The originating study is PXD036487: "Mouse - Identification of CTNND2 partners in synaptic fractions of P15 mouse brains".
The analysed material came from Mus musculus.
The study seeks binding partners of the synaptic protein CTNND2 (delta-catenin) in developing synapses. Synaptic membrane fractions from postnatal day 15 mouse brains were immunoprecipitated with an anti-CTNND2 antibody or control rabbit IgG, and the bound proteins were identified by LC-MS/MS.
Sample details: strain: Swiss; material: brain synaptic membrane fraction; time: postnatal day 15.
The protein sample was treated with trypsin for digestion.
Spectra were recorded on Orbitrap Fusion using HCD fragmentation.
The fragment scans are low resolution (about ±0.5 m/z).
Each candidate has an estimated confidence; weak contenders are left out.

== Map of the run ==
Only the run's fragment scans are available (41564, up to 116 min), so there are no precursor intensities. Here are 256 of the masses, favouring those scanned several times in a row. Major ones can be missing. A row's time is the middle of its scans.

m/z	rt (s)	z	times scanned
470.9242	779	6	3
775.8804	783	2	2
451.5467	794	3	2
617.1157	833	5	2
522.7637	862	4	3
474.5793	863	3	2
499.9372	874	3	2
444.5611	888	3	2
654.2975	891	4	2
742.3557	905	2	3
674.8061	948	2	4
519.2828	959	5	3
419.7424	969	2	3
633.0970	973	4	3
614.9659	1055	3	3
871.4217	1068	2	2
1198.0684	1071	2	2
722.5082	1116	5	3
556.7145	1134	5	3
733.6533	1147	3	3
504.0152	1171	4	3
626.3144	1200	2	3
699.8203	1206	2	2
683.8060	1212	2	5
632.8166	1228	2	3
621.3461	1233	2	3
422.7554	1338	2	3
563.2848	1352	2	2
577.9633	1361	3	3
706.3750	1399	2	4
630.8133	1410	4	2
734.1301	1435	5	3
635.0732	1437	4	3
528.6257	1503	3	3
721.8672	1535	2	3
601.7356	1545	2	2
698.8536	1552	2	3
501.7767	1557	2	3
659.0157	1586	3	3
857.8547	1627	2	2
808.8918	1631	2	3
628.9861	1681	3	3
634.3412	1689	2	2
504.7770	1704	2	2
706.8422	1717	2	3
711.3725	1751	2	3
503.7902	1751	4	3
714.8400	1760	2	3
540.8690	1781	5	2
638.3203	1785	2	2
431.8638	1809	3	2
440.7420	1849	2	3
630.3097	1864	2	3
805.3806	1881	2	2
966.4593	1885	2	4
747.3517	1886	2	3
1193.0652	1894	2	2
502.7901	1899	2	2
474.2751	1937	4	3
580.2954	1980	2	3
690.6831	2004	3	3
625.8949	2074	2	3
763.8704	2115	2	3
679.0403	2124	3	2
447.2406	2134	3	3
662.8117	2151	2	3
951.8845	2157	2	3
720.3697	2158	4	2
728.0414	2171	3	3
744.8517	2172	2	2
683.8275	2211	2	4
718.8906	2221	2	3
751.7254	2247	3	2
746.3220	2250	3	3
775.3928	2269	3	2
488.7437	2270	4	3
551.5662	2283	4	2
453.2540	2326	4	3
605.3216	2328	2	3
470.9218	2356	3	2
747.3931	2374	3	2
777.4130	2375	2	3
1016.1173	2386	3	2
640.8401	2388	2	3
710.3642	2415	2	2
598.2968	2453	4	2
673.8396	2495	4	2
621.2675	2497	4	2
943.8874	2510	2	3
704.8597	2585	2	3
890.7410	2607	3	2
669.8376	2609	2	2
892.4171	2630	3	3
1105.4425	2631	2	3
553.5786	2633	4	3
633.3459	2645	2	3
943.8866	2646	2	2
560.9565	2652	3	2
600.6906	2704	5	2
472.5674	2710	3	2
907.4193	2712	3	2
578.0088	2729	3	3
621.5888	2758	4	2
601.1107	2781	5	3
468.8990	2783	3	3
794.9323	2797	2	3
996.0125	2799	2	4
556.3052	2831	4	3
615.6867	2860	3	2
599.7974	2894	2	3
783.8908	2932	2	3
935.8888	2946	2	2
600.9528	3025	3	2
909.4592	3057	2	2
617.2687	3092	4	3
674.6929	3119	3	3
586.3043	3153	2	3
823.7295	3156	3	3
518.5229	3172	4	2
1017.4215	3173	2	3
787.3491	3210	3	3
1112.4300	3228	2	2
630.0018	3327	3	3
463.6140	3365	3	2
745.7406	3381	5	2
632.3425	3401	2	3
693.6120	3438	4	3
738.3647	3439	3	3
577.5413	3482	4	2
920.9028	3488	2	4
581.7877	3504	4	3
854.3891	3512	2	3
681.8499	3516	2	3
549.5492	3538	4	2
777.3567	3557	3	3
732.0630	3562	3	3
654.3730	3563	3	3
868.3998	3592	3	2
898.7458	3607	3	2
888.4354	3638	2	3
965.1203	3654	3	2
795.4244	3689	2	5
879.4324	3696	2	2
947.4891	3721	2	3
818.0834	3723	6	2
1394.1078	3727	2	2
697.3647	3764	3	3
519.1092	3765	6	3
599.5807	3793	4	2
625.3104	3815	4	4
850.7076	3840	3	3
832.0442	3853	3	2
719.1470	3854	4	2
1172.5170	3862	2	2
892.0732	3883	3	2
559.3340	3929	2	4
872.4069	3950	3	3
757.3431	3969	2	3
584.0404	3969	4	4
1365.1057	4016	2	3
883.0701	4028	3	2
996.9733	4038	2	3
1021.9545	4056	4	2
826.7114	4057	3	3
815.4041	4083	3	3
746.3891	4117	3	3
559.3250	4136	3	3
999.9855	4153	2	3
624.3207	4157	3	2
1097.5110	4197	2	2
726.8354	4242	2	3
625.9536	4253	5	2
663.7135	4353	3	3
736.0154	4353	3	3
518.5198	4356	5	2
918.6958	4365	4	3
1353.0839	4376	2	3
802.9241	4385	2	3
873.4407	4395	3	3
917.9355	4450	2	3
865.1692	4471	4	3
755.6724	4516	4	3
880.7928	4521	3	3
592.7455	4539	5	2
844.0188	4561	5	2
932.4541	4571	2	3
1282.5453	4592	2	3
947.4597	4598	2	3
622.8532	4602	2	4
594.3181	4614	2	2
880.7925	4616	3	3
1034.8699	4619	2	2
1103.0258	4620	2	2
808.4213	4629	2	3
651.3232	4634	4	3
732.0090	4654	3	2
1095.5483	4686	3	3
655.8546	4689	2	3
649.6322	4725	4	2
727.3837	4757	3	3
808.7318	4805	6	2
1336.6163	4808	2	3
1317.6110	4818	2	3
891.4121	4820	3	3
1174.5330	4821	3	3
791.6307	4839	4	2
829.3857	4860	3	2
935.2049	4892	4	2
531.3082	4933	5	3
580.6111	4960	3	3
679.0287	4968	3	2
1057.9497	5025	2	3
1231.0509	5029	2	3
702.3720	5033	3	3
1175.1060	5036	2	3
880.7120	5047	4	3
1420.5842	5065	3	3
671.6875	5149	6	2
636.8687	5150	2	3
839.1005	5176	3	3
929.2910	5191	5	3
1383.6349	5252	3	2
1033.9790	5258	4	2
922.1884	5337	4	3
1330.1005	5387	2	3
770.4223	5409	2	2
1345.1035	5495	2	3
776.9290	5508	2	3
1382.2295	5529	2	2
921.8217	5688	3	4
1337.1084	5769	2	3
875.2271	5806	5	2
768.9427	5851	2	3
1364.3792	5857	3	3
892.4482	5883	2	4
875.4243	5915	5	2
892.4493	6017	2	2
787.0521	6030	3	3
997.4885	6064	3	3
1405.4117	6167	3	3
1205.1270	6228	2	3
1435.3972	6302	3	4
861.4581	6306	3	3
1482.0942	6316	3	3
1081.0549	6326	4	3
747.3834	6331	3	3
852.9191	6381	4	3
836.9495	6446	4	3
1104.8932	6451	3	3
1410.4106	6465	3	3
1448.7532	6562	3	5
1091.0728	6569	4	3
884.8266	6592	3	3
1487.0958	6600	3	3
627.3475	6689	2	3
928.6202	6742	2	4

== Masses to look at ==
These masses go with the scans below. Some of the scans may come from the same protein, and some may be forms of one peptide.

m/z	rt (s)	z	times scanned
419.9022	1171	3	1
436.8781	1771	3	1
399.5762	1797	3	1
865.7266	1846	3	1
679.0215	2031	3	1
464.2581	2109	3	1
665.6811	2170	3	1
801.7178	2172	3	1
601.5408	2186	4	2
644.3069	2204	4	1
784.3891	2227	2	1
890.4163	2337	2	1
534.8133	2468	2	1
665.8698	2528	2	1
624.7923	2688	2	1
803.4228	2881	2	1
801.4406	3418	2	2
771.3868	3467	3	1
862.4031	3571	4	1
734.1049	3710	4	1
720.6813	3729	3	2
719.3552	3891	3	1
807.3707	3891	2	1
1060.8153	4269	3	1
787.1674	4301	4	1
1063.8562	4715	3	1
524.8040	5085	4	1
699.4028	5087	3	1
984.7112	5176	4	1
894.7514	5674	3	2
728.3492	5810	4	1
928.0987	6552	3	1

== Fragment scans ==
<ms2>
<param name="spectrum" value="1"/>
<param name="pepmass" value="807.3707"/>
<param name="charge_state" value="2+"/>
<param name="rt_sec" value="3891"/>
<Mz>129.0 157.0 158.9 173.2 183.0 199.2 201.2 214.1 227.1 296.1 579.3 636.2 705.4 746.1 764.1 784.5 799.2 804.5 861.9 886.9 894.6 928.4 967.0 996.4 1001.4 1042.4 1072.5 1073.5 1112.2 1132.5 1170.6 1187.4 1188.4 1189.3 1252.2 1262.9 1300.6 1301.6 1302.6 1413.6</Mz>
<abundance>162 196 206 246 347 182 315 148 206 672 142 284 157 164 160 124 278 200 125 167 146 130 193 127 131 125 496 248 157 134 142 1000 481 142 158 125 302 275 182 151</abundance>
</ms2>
Peptide matches:
* VTLLDGSEYGCDVDK: confident
Peak assignments: 579.3 = y5, 636.2 = y6, 928.4 = y8, 1072.5 = y10, 1187.4 = y11, 1300.6 = y12, 1413.6 = y13, 201.2 = b2, 129.0 = y1-H2O, 183.0 = b2-H2O, 296.1 = b3-H2O, 173.2 = a2, 1073.5 = y10 iso1, 1188.4 = y11 iso1, 1301.6 = y12 iso1

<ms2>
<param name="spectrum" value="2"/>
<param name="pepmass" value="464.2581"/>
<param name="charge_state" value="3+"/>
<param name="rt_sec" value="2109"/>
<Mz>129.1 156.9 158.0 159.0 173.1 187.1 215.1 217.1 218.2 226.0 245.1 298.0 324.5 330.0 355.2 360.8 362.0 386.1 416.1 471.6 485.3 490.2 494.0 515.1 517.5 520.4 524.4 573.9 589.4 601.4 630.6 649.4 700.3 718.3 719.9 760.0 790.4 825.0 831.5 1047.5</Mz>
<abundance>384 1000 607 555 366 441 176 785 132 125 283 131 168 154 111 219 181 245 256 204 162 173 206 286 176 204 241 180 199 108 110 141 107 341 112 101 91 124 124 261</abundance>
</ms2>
Peptide matches:
* MLVSEIEVKQSK: confident
Peak assignments: 490.2 = y4, 589.4 = y5, 718.3 = y6, 831.5 = y7, 416.1 = y7^2+, 1047.5 = y9, 524.4 = y9^2+, 573.9 = y10^2+, 630.6 = y11^2+, 245.1 = b2, 129.1 = y1-H2O, 700.3 = y6-H2O, 217.1 = a2, 515.1 = b9^2+ or y9-H2O^2+

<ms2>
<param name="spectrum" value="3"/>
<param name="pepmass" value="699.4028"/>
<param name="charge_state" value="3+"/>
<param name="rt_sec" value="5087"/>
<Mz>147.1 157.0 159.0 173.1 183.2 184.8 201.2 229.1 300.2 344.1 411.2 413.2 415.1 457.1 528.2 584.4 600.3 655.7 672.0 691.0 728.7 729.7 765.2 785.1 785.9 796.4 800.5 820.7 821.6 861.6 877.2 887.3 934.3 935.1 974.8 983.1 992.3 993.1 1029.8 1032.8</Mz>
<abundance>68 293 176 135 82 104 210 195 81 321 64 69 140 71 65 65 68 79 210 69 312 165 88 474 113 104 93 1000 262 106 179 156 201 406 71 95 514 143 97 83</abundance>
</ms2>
Peptide matches:
* LDDLALLEDLEKQRALIK: confident
Peak assignments: 147.1 = y1, 600.3 = y5, 672.0 = y11^2+, 785.1 = y13^2+, 820.7 = y14^2+, 877.2 = y15^2+, 934.3 = y16^2+, 992.3 = y17^2+, 229.1 = b2, 344.1 = b3, 457.1 = b4, 528.2 = b5, 983.1 = y17-H2O^2+, 201.2 = a2, 728.7 = y12^2+ or y6

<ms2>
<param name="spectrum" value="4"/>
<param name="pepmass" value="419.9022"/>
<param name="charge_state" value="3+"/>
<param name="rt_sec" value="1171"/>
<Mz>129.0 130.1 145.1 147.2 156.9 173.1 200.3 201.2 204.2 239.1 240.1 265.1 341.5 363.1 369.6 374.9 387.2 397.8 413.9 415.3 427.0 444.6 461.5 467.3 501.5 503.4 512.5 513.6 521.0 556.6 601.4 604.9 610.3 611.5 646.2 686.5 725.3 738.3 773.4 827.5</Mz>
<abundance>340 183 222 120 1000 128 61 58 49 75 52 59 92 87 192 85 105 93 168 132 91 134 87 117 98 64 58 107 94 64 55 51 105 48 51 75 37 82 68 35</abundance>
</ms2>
Peptide matches:
* QQLDSALRQAK: confident
Peak assignments: 147.2 = y1, 686.5 = y6, 773.4 = y7, 387.2 = y7^2+, 444.6 = y8^2+, 501.5 = y9^2+, 521.0 = b9^2+, 239.1 = b2-H2O, 467.3 = b4-H2O, 738.3 = b7-H2O, 369.6 = b7-H2O^2+, 129.0 = y1-H2O or b2^2+, 413.9 = parent-H2O^3+

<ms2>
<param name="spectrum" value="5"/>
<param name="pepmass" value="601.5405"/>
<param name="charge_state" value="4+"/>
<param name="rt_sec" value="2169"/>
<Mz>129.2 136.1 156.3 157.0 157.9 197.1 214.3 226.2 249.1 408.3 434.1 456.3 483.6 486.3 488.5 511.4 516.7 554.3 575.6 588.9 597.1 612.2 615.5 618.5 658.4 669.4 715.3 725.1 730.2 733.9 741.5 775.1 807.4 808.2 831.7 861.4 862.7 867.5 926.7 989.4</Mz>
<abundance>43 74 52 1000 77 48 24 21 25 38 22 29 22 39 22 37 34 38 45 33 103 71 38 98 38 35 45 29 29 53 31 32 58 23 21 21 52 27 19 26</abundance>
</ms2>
Peptide matches:
* QLEYQQFEDDKLSQRSSSSK: fairly confident
Peak assignments: 408.3 = y4, 554.3 = y10^2+, 669.4 = y12^2+, 733.9 = y13^2+, 807.4 = y14^2+, 129.2 = y1-H2O, 214.3 = a2, 618.5 = y16-NH3^3+ or y16-H2O^3+, 597.1 = parent-H2O^4+, 136.1 = immonium Y

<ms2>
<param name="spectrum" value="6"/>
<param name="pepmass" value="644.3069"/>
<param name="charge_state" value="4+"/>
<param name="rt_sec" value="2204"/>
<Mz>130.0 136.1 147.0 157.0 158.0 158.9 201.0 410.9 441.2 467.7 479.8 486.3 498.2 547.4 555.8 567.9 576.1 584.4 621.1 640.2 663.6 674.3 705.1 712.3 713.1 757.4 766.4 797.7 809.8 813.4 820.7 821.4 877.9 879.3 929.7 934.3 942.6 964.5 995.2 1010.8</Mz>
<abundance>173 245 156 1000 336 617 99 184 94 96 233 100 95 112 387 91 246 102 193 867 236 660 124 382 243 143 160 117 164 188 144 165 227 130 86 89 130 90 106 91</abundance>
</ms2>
Peptide matches:
* RYTMSRSLDGASVSENHEIYMK: confident
Peak assignments: 147.0 = y1, 441.2 = y3, 410.9 = y6^2+, 934.3 = y7, 467.7 = y7^2+, 498.2 = b8^2+, 555.8 = b9^2+, 584.4 = b10^2+, 663.6 = b12^2+, 877.9 = b16^2+, 1010.8 = b18^2+, 674.3 = b18^3+, 712.3 = b19^3+, 130.0 = y1-NH3, 136.1 = immonium Y

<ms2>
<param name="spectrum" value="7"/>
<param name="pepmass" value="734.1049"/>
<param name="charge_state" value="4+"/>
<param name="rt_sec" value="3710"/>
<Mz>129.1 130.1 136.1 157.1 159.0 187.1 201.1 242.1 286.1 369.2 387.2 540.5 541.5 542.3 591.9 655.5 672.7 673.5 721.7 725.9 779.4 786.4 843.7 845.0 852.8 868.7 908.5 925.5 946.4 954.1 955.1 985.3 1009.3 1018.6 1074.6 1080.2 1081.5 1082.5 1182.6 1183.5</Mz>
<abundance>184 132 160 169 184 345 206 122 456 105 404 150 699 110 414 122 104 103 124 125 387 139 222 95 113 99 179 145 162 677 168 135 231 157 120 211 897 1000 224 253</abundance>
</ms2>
Peptide matches:
* VQSGMGLILQGYESGSEEEGEIHEKAR: tentative
Peak assignments: 779.4 = y14^2+, 843.7 = y15^2+, 925.5 = y16^2+, 954.1 = y17^2+, 1074.6 = y19^2+, 786.4 = b8, 868.7 = b17^2+, 157.1 = y1-H2O, 136.1 = immonium Y

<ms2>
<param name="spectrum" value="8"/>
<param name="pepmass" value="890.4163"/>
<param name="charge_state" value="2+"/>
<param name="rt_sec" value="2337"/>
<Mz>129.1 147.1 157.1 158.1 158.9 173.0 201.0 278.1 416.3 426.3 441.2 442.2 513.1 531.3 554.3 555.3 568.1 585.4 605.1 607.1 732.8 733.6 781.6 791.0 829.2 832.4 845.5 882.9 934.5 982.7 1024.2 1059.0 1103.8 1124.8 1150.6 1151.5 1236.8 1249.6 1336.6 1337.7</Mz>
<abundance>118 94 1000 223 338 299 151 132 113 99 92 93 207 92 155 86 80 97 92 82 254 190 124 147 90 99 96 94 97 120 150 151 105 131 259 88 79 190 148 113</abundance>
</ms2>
Compared with scan 6, this peptide measures about 794.38 Da lighter. The peaks in common include that scan's y1, y3 and y7.
Peptide matches:
* SLDGASVSENHEIYMK: confident
Peak assignments: 147.1 = y1, 278.1 = y2, 441.2 = y3, 554.3 = y4, 934.5 = y7, 1150.6 = y9, 1249.6 = y10, 1336.6 = y11, 732.8 = y13^2+, 201.0 = b2, 531.3 = b6, 129.1 = y1-H2O, 426.3 = b5-H2O, 513.1 = b6-H2O, 173.0 = a2, 416.3 = a5, 1151.5 = y9 iso1, 1337.7 = y11 iso1

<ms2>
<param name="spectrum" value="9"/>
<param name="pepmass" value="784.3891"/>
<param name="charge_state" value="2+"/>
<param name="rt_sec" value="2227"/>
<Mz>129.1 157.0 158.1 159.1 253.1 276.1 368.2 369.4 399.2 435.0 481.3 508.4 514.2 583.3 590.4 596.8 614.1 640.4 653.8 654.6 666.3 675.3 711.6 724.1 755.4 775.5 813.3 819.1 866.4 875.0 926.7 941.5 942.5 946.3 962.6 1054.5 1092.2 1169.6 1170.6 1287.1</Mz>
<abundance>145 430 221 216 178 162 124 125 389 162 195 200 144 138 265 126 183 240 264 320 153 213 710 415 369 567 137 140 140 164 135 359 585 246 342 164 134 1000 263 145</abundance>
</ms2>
Peptide matches:
* RIVITGDADIDHDQ: confident
Peak assignments: 399.2 = y3, 514.2 = y4, 813.3 = y7, 583.3 = b5, 640.4 = b6, 755.4 = b7, 941.5 = b9, 1054.5 = b10, 1169.6 = b11, 653.8 = b12^2+, 711.6 = b13^2+, 253.1 = b2-NH3, 129.1 = a1, 369.4 = b3 or b7-H2O^2+, 775.5 = parent-H2O^2+, 1170.6 = b11 iso1

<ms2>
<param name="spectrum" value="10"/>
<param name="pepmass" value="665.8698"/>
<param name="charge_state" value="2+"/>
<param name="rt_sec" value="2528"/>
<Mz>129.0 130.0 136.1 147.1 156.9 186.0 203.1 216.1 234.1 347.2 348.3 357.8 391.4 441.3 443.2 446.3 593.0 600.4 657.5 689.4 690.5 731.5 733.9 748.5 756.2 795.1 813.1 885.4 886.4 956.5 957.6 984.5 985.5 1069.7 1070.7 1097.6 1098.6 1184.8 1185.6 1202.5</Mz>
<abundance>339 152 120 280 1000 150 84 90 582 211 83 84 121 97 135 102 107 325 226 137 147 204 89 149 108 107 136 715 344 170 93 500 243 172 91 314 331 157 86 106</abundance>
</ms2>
Peptide matches:
* RNTLDVGEVLSK: confident
Peak assignments: 147.1 = y1, 234.1 = y2, 347.2 = y3, 446.3 = y4, 731.5 = y7, 600.4 = b5, 885.4 = b8, 984.5 = b9, 1097.6 = b10, 1184.8 = b11, 593.0 = b11^2+, 216.1 = y2-H2O, 129.0 = a1, 956.5 = a9, 886.4 = b8 iso1, 985.5 = b9 iso1, 1185.6 = b11 iso1

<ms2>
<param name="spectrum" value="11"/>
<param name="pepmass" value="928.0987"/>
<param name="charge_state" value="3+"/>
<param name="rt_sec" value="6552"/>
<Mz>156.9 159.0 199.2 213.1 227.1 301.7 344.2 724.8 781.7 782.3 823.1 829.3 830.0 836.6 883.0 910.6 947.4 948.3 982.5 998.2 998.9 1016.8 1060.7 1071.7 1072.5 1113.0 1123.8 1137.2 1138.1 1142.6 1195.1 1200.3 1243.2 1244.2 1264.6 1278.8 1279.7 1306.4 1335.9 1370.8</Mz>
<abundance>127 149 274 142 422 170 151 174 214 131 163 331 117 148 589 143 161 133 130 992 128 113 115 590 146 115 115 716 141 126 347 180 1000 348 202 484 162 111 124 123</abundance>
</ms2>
Peptide matches:
* ILAPDMFTESDDMFAAYFDSARLR: fairly confident
Peak assignments: 301.7 = y5^2+, 781.7 = y13^2+, 883.0 = y15^2+, 947.4 = y16^2+, 998.2 = y17^2+, 1071.7 = y18^2+, 1137.2 = y19^2+, 1243.2 = y21^2+, 829.3 = y21^3+, 1278.8 = y22^2+, 227.1 = b2, 199.2 = a2, 724.8 = y12^2+ or b13-H2O^2+

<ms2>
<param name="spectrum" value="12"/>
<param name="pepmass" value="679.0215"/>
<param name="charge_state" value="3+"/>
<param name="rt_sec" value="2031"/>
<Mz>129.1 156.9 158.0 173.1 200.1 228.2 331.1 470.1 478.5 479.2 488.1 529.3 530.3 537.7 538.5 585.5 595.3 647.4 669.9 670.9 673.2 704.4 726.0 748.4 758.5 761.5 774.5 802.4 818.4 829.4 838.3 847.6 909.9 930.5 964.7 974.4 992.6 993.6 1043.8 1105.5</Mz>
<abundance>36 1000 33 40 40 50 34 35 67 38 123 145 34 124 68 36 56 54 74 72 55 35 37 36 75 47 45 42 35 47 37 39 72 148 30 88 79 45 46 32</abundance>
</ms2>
Peptide matches:
* MLRSESNSSITATQPTLAK: confident
Peak assignments: 331.1 = y3, 529.3 = y5, 758.5 = y7, 829.4 = y8, 930.5 = y9, 1043.8 = y10, 774.5 = y15^2+, 704.4 = b6, 818.4 = b7, 992.6 = b9, 1105.5 = b10, 802.4 = b15^2+, 129.1 = y1-H2O, 200.1 = y2-H2O, 974.4 = b9-H2O, 488.1 = b4 or b9-H2O^2+, 673.2 = parent-H2O^3+, 530.3 = y5 iso1, 993.6 = b9 iso1

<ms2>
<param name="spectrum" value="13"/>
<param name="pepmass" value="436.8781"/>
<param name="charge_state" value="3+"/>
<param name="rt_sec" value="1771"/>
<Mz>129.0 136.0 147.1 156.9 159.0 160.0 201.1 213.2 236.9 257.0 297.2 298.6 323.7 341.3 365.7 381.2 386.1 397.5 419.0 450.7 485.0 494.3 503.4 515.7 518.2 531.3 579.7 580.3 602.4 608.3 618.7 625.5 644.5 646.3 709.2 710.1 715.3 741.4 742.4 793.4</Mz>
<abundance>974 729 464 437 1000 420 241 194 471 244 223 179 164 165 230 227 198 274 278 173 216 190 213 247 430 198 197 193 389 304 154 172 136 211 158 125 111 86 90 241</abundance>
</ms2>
Peptide matches: no confident match

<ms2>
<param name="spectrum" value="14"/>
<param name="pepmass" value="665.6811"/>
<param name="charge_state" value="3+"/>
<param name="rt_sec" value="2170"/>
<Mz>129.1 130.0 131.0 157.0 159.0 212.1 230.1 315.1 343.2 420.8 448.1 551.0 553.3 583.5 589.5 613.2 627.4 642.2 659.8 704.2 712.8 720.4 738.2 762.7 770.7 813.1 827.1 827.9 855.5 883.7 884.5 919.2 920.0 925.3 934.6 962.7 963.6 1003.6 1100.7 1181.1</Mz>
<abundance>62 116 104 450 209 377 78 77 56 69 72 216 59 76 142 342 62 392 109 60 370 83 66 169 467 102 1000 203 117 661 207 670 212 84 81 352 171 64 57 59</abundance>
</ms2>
Peptide matches:
* ASALIDRPAPYFERSSSK: confident
Peak assignments: 420.8 = y7^2+, 1003.6 = y8, 1100.7 = y9, 551.0 = y9^2+, 712.8 = y12^2+, 770.7 = y13^2+, 827.1 = y14^2+, 883.7 = y15^2+, 589.5 = y15^3+, 919.2 = y16^2+, 613.2 = y16^3+, 962.7 = y17^2+, 642.2 = y17^3+, 159.0 = b2, 230.1 = b3, 343.2 = b4, 448.1 = b9^2+, 925.3 = b17^2+, 129.1 = y1-H2O, 130.0 = y1-NH3, 212.1 = b3-H2O, 553.3 = b6-H2O, 659.8 = parent-H2O^3+

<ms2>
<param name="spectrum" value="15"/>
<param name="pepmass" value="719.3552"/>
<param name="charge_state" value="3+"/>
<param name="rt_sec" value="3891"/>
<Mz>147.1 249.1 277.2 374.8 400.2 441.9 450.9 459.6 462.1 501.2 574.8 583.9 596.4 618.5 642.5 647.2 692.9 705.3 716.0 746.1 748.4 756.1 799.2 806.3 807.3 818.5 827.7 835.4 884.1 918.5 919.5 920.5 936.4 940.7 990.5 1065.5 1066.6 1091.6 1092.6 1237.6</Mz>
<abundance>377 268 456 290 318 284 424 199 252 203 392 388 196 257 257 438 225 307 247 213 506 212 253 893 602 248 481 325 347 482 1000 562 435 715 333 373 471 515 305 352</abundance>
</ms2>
Peptide matches:
* RTFLETSTETALTNEWEK: confident
Peak assignments: 147.1 = y1, 462.1 = y3, 705.3 = y5, 806.3 = y6, 919.5 = y7, 990.5 = y8, 1091.6 = y9, 647.2 = b5, 748.4 = b6, 374.8 = b6^2+, 835.4 = b7, 936.4 = b8, 1065.5 = b9, 583.9 = b10^2+, 1237.6 = b11, 501.2 = b4-NH3, 918.5 = b8-H2O, 574.8 = b10-H2O^2+, 807.3 = y6 iso1, 920.5 = y7 iso1, 1092.6 = y9 iso1

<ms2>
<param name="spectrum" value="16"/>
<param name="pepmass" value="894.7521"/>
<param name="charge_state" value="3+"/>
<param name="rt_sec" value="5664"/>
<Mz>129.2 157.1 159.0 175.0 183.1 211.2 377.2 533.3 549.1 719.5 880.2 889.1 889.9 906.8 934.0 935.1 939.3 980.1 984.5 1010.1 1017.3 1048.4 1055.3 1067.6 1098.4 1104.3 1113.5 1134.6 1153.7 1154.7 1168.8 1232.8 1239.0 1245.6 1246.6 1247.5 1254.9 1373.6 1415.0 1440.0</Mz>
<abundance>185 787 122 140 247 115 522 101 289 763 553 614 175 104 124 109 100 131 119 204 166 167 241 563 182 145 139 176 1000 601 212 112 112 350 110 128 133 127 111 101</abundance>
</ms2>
Peptide matches:
* [+42.0106]-SAQAQMRAMLDQLMGTSRDGDTTR: fairly confident
Peak assignments: 175.0 = y1, 377.2 = y3, 549.1 = y5, 533.3 = y10^2+, 719.5 = y13^2+, 1017.3 = b9, 1373.6 = b12, 1010.1 = b18^2+, 1067.6 = b19^2+, 1153.7 = b21^2+, 1254.9 = b23^2+, 157.1 = y1-H2O, 1048.4 = y10-NH3, 183.1 = b2-H2O, 1113.5 = b10-NH3, 1245.6 = b11 or b23-H2O^2+

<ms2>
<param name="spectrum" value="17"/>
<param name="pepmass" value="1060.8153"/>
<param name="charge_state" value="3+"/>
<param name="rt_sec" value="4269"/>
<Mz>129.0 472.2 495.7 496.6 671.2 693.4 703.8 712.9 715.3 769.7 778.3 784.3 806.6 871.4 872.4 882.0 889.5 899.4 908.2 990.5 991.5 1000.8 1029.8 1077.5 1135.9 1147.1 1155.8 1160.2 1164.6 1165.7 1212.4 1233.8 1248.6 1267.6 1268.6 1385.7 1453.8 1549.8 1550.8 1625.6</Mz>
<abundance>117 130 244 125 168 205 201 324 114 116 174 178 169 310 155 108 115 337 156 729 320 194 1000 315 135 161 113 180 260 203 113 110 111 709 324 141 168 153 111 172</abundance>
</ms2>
Peptide matches:
* DMSSLHISPNSDTGLGDSVCSSPSISSSTSPK: fairly confident
Peak assignments: 693.4 = y7, 990.5 = y10, 495.7 = y10^2+, 1077.5 = y11, 1164.6 = y12, 1267.6 = y13, 1453.8 = y15, 1625.6 = y17, 1155.8 = y24^2+, 671.2 = b6, 784.3 = b7, 871.4 = b8, 778.3 = b15^2+, 908.2 = b18^2+, 129.0 = y1-H2O, 889.5 = y19-H2O^2+, 899.4 = b18-H2O^2+ or b18-NH3^2+, 1135.9 = b23-H2O^2+ or b23-NH3^2+, 872.4 = b8 iso1, 991.5 = y10 iso1, 1165.7 = y12 iso1, 1268.6 = y13 iso1

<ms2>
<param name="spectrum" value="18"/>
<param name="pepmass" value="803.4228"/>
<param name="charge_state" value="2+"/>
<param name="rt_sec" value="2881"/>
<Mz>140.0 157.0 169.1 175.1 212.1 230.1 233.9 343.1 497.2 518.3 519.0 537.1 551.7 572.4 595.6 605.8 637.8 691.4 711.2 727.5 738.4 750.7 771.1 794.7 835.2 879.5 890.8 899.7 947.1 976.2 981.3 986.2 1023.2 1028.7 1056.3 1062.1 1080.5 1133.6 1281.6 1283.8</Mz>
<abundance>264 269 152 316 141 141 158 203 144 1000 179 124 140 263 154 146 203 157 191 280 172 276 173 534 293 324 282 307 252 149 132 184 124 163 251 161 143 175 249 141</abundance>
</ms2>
Compared with scan 14, this peptide measures about 389.19 Da lighter. Recurring here: scan 14's b3 and b4. Shifted by that mass, divided by the ion's charge: that scan's y9 to 711.2 (y5 here), y12^2+ to 518.3 (y8^2+ here).
Peptide matches:
* ASALIDRPAPYFER: confident
Peak assignments: 175.1 = y1, 711.2 = y5, 879.5 = y7, 518.3 = y8^2+, 230.1 = b3, 343.1 = b4, 727.5 = b7, 157.0 = y1-H2O, 1133.6 = y9-NH3, 212.1 = b3-H2O, 794.7 = parent-H2O^2+

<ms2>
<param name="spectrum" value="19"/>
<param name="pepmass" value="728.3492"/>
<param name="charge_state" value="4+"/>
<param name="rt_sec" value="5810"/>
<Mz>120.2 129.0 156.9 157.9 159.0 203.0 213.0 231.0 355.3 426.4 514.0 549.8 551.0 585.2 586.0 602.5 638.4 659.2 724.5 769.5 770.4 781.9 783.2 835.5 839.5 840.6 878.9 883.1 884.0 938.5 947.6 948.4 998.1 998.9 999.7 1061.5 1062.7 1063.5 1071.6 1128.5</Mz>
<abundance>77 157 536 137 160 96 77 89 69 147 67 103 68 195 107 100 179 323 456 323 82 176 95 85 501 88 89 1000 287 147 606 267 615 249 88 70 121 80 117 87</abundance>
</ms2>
Relative to scan 11, the neutral mass is about 128.09 Da heavier. Recurring here: that scan's y13^2+, y15^2+, y16^2+, y17^2+ and y18^2+. Moved by the same mass: scan 11's b2 to 355.3 (b3 here).
Peptide matches:
* KILAPDMFTESDDMFAAYFDSARLR: confident
Peak assignments: 602.5 = y5, 549.8 = y9^2+, 659.2 = y11^2+, 724.5 = y12^2+, 781.9 = y13^2+, 839.5 = y14^2+, 883.1 = y15^2+, 947.6 = y16^2+, 998.1 = y17^2+, 1071.6 = y18^2+, 355.3 = b3, 426.4 = b4, 638.4 = b6, 769.5 = b7, 938.5 = y16-H2O^2+, 1062.7 = y18-H2O^2+, 999.7 = b9-H2O, 120.2 = immonium F, 770.4 = b7 iso1

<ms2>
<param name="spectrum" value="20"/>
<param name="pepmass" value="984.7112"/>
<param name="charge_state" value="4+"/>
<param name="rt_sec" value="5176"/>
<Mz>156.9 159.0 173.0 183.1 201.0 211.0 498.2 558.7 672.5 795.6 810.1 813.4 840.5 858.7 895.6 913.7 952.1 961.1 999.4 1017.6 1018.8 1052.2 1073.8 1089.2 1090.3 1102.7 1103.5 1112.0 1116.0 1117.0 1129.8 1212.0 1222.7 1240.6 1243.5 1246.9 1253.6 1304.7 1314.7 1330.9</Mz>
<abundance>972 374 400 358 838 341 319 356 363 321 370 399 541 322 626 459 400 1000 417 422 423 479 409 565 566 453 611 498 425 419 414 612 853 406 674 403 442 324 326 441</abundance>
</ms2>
Peptide matches:
* AELDNELMEGKVQSGMGLILQGYESGSEEEGEIHEK: fairly confident
Peak assignments: 1243.5 = y11, 1017.6 = y18^2+, 1089.2 = y30^3+, 201.0 = b2, 672.5 = b6, 895.6 = b17^2+, 952.1 = b18^2+, 1102.7 = y20^2+ or b10

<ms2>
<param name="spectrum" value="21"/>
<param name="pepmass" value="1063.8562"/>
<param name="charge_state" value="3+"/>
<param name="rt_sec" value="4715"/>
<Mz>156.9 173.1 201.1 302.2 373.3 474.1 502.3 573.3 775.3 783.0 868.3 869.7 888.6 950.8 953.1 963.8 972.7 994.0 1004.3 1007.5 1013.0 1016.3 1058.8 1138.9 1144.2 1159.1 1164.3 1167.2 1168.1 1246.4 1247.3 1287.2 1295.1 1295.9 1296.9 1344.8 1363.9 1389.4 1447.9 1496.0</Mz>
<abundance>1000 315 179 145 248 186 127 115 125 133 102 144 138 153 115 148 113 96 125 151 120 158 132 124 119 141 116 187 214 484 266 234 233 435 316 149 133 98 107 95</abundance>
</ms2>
Peptide matches:
* SLDGEVGTGQYATTKGIS[+79.9663]QTNLITTVTPEK: doubtful
* SLDGEVGTGQYATTKGISQT[+79.9663]NLITTVTPEK: doubtful
* SLDGEVGTGQYATT[+79.9663]KGISQTNLITTVTPEK: doubtful
* SLDGEVGTGQYAT[+79.9663]TKGISQTNLITTVTPEK: doubtful
The peaks do not settle the modification site.
Peak assignments under the best match: 573.3 = y5, 775.3 = y7, 888.6 = y8, 1295.1 = y24^2+, 201.1 = b2, 502.3 = b5, 1138.9 = y21-H3PO4^2+, 1167.2 = y22-H3PO4^2+, 1246.4 = y24-H3PO4^2+, 1159.1 = b23-H3PO4^2+, 173.1 = a2, 373.3 = y3 or b4, 1344.8 = y12 or y25^2+

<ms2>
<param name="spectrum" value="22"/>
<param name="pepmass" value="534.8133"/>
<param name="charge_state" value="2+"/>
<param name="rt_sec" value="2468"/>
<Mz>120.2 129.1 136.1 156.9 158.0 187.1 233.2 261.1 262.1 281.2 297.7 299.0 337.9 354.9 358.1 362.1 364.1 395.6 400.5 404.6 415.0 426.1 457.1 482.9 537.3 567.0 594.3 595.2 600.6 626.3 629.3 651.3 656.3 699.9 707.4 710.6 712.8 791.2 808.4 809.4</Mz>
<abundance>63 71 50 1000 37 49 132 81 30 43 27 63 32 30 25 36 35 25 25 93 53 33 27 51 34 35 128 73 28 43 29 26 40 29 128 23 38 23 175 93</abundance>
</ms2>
Peptide matches:
* FLTLGSKFR: confident
Peak assignments: 537.3 = y4, 594.3 = y5, 297.7 = y5^2+, 707.4 = y6, 808.4 = y7, 404.6 = y7^2+, 261.1 = b2, 362.1 = b3, 156.9 = y1-H2O, 233.2 = a2, 809.4 = y7 iso1

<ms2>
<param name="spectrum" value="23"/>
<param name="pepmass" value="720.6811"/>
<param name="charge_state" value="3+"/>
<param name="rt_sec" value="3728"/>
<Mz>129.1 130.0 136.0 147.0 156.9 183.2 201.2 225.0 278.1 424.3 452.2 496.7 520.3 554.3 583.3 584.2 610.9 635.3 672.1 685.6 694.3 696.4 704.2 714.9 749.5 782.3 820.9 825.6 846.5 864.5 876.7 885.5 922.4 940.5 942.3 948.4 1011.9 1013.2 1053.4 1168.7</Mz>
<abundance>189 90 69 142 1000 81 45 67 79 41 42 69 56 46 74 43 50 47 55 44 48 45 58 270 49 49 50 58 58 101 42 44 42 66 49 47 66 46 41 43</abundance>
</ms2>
Peptide matches:
* HSNLMLEDLDKTQDELMK: confident
Peak assignments: 147.0 = y1, 278.1 = y2, 520.3 = y4, 635.3 = y5, 864.5 = y7, 554.3 = y9^2+, 610.9 = y10^2+, 225.0 = b2, 452.2 = b4, 583.3 = b5, 696.4 = b6, 825.6 = b7, 940.5 = b8, 1053.4 = b9, 1168.7 = b10, 820.9 = b14^2+, 885.5 = b15^2+, 942.3 = b16^2+, 129.1 = y1-H2O, 922.4 = b8-H2O, 714.9 = parent-H2O^3+

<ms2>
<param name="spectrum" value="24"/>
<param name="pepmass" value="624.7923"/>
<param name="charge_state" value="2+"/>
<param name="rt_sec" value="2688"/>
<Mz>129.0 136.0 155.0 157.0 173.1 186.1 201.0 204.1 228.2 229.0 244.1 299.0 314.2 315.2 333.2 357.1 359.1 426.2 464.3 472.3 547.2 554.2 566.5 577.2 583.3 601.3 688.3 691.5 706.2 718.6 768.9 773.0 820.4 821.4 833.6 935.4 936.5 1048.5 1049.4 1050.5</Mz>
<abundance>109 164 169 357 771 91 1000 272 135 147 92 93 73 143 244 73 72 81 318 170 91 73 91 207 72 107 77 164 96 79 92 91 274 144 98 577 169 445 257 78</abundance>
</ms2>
Peptide matches:
* AELDNELMEGK: confident
Peak assignments: 204.1 = y2, 333.2 = y3, 464.3 = y4, 577.2 = y5, 706.2 = y6, 820.4 = y7, 935.4 = y8, 1048.5 = y9, 201.0 = b2, 314.2 = b3, 129.0 = y1-H2O, 186.1 = y2-H2O, 315.2 = y3-H2O, 688.3 = y6-H2O, 173.1 = a2, 821.4 = y7 iso1, 936.5 = y8 iso1, 1049.4 = y9 iso1

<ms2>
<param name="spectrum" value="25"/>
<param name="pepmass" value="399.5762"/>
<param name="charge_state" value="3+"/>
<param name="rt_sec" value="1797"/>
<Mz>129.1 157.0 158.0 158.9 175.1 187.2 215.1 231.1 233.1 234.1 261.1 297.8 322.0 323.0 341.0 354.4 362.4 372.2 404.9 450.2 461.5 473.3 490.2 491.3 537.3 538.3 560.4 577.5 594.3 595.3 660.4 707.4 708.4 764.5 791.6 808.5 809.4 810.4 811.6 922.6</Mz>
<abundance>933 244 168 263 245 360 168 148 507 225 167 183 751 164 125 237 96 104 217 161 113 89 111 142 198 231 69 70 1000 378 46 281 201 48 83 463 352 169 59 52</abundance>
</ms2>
Against scan 22, this peptide measures about 128.09 Da heavier. Recurring here: that scan's y4, y5, y5^2+, y6, y7 and y7^2+. Moved by the same mass: scan 22's b3 to 490.2 (b4 here).
Peptide matches:
* KFLTLGSKFR: confident
Peak assignments: 175.1 = y1, 322.0 = y2, 450.2 = y3, 537.3 = y4, 594.3 = y5, 297.8 = y5^2+, 707.4 = y6, 354.4 = y6^2+, 808.5 = y7, 404.9 = y7^2+, 461.5 = y8^2+, 490.2 = b4, 660.4 = b6, 157.0 = y1-H2O, 372.2 = b3-NH3, 595.3 = y5 iso1

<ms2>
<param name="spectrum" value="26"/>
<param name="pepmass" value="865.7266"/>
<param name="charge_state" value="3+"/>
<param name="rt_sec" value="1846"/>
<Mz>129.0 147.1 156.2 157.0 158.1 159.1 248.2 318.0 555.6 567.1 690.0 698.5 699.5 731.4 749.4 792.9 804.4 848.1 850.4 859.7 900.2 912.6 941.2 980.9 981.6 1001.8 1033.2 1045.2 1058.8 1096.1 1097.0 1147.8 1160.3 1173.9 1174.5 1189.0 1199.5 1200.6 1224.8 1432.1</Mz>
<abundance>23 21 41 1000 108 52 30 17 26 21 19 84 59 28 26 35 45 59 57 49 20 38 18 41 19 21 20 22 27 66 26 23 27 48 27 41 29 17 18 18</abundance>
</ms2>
Peptide matches:
* SMWTEHKSPDGRTYYYNTETK as its M+1 isotope: confident
Peak assignments: 147.1 = y1, 248.2 = y2, 698.5 = y11^2+, 804.4 = y13^2+, 848.1 = y14^2+, 1045.2 = y17^2+, 792.9 = y19^3+, 1199.5 = b10, 859.7 = parent-H2O^3+, 1200.6 = b10 iso1

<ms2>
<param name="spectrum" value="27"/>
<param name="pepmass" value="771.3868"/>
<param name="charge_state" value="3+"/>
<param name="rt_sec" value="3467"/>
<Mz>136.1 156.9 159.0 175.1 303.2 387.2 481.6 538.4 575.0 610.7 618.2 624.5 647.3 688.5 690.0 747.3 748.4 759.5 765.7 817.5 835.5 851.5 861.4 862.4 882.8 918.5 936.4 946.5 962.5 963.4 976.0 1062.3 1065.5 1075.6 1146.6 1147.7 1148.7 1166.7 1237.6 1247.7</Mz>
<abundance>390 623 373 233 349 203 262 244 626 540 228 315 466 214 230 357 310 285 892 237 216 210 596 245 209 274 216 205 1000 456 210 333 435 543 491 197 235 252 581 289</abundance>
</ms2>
Compared with scan 15, the neutral mass is about 156.09 Da heavier. Recurring here: scan 15's b5, b7, b8, b9 and b11. Moved by the same mass: scan 15's y1 to 303.2 (y2 here), y3 to 618.2 (y4 here), y5 to 861.4 (y6 here), y6 to 962.5 (y7 here), y7 to 1075.6 (y8 here).
Peptide matches:
* RTFLETSTETALTNEWEKR: confident
Peak assignments: 175.1 = y1, 303.2 = y2, 618.2 = y4, 747.3 = y5, 861.4 = y6, 962.5 = y7, 1075.6 = y8, 538.4 = y8^2+, 1146.6 = y9, 1247.7 = y10, 624.5 = y10^2+, 647.3 = b5, 835.5 = b7, 936.4 = b8, 1065.5 = b9, 1166.7 = b10, 1237.6 = b11, 387.2 = b3-H2O, 817.5 = b7-H2O, 918.5 = b8-H2O, 575.0 = b10-H2O^2+, 765.7 = parent-H2O^3+, 159.0 = immonium W, 862.4 = y6 iso1, 963.4 = y7 iso1, 1147.7 = y9 iso1

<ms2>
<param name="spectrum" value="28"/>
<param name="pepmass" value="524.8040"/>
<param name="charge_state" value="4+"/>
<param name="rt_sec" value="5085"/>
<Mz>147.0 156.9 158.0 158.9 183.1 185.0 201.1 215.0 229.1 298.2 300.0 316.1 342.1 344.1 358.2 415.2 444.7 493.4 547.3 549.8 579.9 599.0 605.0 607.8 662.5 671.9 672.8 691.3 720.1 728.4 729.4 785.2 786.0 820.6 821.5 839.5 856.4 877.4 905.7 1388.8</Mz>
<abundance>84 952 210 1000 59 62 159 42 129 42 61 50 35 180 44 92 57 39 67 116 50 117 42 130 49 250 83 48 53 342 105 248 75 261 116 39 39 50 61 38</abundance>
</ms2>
The same neutral mass as scan 3, in a different charge state and at about the same time. Shared peaks include that scan's b2, b3, y1, y11^2+, y13^2+ and y14^2+.
Peptide matches:
* LDDLALLEDLEKQRALIK: confident
Peak assignments: 147.0 = y1, 728.4 = y6, 856.4 = y7, 493.4 = y8^2+, 549.8 = y9^2+, 607.8 = y10^2+, 671.9 = y11^2+, 785.2 = y13^2+, 820.6 = y14^2+, 229.1 = b2, 344.1 = b3, 839.5 = y7-NH3, 201.1 = a2, 316.1 = a3, 729.4 = y6 iso1

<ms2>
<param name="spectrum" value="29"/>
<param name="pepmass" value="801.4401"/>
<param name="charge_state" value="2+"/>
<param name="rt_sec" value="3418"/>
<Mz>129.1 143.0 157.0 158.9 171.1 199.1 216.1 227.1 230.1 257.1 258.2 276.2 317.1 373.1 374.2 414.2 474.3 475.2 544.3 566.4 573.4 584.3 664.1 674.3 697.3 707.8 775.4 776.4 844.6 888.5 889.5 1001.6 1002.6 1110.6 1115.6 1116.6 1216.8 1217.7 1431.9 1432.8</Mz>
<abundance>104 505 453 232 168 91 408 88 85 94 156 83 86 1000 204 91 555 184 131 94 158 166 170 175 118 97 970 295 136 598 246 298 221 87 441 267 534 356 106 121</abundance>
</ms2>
Peptide matches:
* GISQTNLITTVTPEK: confident
Peak assignments: 276.2 = y2, 373.1 = y3, 474.3 = y4, 573.4 = y5, 674.3 = y6, 775.4 = y7, 888.5 = y8, 1001.6 = y9, 1115.6 = y10, 1216.8 = y11, 1431.9 = y13, 171.1 = b2, 258.2 = b3, 129.1 = y1-H2O, 664.1 = y12-H2O^2+, 584.3 = b6-NH3, 697.3 = b7-NH3, 1110.6 = b11-H2O, 143.0 = a2, 230.1 = a3, 374.2 = y3 iso1, 475.2 = y4 iso1, 776.4 = y7 iso1, 889.5 = y8 iso1, 1002.6 = y9 iso1, 1116.6 = y10 iso1, 1217.7 = y11 iso1

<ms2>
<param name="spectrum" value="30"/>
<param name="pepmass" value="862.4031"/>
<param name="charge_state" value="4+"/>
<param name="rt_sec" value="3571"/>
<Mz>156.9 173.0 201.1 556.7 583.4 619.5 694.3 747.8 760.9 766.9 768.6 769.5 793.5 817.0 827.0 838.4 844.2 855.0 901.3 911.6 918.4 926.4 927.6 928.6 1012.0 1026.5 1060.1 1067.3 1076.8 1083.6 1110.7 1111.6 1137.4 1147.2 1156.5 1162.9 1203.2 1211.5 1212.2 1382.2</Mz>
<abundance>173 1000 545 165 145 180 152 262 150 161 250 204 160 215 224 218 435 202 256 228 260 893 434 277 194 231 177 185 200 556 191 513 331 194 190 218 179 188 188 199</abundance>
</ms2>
Peptide matches:
* SLDGASVSEN[+0.9840]HEIYMKDSVSAAEVGTGQYATTK: leaning
Peak assignments: 583.4 = y5, 768.6 = y7, 926.4 = y9, 1110.7 = y21^2+, 201.1 = b2, 1111.6 = b21^2+, 1147.2 = b22^2+, 1211.5 = b23^2+, 694.3 = y6-NH3, 173.0 = a2, 1067.3 = b20-H2O^2+ or b31^3+, 927.6 = y9 iso1

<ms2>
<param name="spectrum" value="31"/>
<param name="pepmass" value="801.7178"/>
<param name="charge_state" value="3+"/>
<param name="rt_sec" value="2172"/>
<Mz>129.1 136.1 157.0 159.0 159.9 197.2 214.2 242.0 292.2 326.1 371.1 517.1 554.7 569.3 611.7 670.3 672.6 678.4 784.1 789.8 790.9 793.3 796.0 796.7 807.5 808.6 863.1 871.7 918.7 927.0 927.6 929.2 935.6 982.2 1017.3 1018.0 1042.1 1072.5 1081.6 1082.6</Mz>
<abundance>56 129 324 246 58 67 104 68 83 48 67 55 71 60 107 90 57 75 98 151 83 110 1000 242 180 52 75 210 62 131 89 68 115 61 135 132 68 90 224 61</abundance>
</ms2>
Peptide matches:
* QLEYQQFEDDKLSQRSSSSK: fairly confident
Peak assignments: 326.1 = y6^2+, 554.7 = y10^2+, 611.7 = y11^2+, 807.5 = y14^2+, 871.7 = y15^2+, 935.6 = y16^2+, 1017.3 = y17^2+, 678.4 = y17^3+, 1081.6 = y18^2+, 242.0 = b2, 371.1 = b3, 1042.1 = b17^2+, 129.1 = y1-H2O, 1072.5 = y18-H2O^2+, 517.1 = b4-NH3, 214.2 = a2, 796.0 = parent-H2O^3+, 136.1 = immonium Y

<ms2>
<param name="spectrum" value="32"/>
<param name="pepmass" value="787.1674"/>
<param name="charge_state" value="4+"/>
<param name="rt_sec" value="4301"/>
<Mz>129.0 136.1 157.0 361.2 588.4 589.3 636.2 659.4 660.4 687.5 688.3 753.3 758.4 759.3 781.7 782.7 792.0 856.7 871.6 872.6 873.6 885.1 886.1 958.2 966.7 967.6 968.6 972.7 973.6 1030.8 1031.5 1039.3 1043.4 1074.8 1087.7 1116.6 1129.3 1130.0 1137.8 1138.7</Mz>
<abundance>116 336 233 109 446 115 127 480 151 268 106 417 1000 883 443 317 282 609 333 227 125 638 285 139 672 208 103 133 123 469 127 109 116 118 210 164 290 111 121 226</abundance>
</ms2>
Peptide matches:
* ESRWAKPKELEDLEGYQNTIVAGGLITK: fairly confident
Peak assignments: 361.2 = y3, 588.4 = y6, 659.4 = y7, 871.6 = y9, 972.7 = y10, 792.0 = b13^2+, 856.7 = b14^2+, 885.1 = b15^2+, 966.7 = b16^2+, 1030.8 = b17^2+, 687.5 = b17^3+, 1087.7 = b18^2+, 129.0 = y1-H2O, 1129.3 = b19-H2O^2+, 758.4 = b6 or y8, 136.1 = immonium Y, 589.3 = y6 iso1, 660.4 = y7 iso1, 872.6 = y9 iso1

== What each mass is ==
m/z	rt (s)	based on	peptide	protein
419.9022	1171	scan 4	QQLDSALRQAK	Dst
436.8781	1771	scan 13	unknown	-
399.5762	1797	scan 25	KFLTLGSKFR	Epb41l3 (or a close relative)
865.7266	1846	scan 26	SMWTEHKSPDGRTYYYNTETK as its M+1 isotope	Prpf40a
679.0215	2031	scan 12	MLRSESNSSITATQPTLAK	Dst
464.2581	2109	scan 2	MLVSEIEVKQSK	Dst
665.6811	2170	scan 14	ASALIDRPAPYFERSSSK	Epb41l3
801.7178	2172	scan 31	QLEYQQFEDDKLSQRSSSSK	Epb41l3
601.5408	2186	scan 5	QLEYQQFEDDKLSQRSSSSK	Epb41l3
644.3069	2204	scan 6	RYTMSRSLDGASVSENHEIYMK	Epb41l3
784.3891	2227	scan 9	RIVITGDADIDHDQ	Epb41l3 (or a close relative)
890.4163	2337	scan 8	SLDGASVSENHEIYMK	Epb41l3
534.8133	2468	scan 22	FLTLGSKFR	Epb41l3 (or a close relative)
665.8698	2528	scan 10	RNTLDVGEVLSK	Agap1
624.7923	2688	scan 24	AELDNELMEGK	Prp4k
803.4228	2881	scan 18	ASALIDRPAPYFER	Epb41l3
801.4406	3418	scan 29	GISQTNLITTVTPEK	Epb41l3
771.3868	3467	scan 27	RTFLETSTETALTNEWEKR	Epb41l3
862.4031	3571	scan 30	SLDGASVSEN[+0.9840]HEIYMKDSVSAAEVGTGQYATTK (uncertain)	Epb41l3, if the peptide is right
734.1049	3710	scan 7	VQSGMGLILQGYESGSEEEGEIHEKAR (uncertain)	Prp4k, if the peptide is right
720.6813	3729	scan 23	HSNLMLEDLDKTQDELMK	a variant or close relative of Epb41l3
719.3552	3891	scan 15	RTFLETSTETALTNEWEK	Epb41l3
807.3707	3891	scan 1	VTLLDGSEYGCDVDK	Epb41l3
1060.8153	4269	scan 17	DMSSLHISPNSDTGLGDSVCSSPSISSSTSPK	Agap1
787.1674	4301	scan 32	ESRWAKPKELEDLEGYQNTIVAGGLITK	Prpf40a
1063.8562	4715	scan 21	SLDGEVGTGQYATTKGIS[+79.9663]QTNLITTVTPEK (site uncertain)	a variant or close relative of Epb41l3
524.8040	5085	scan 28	LDDLALLEDLEKQRALIK	Prp4k
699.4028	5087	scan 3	LDDLALLEDLEKQRALIK	Prp4k
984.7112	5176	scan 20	AELDNELMEGKVQSGMGLILQGYESGSEEEGEIHEK	Prp4k
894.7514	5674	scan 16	[+42.0106]-SAQAQMRAMLDQLMGTSRDGDTTR	Luc7l2
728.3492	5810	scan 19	KILAPDMFTESDDMFAAYFDSARLR	Prp4k
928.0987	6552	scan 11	ILAPDMFTESDDMFAAYFDSARLR	Prp4k

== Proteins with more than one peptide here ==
- Scans 1, 5, 6, 8, 9, 14, 15, 18, 21, 22, 23, 25, 27, 29 and 31: 14 peptides of Band 4.1-like protein 3 (Epb41l3, Q9WV92) or of its close relatives. Scan 30 may belong here too.
- Scans 2, 4 and 12: 3 peptides of Dystonin (Dst, Q91ZU6). These scans cover residues 1335-1346, 6301-6311 and 7181-7199 of its 7393 residues.
- Scans 3, 11, 19, 20, 24 and 28: 5 peptides of Serine/threonine-protein kinase PRP4 homolog (Prp4k, Q61136). These scans cover residues 101-154 and 626-650 of its 1007 residues. Scan 7 may belong here too.
- Scans 10 and 17: 2 peptides of Arf-GAP with GTPase, ANK repeat and PH domain-containing protein 1 (Agap1, E9Q3K3). These scans cover residues 194-205 and 683-714 of its 1056 residues.
- Scans 26 and 32: 2 peptides of Pre-mRNA-processing factor 40 homolog A (Prpf40a, Q9R1C7). These scans cover residues 144-164 and 206-233 of its 953 residues.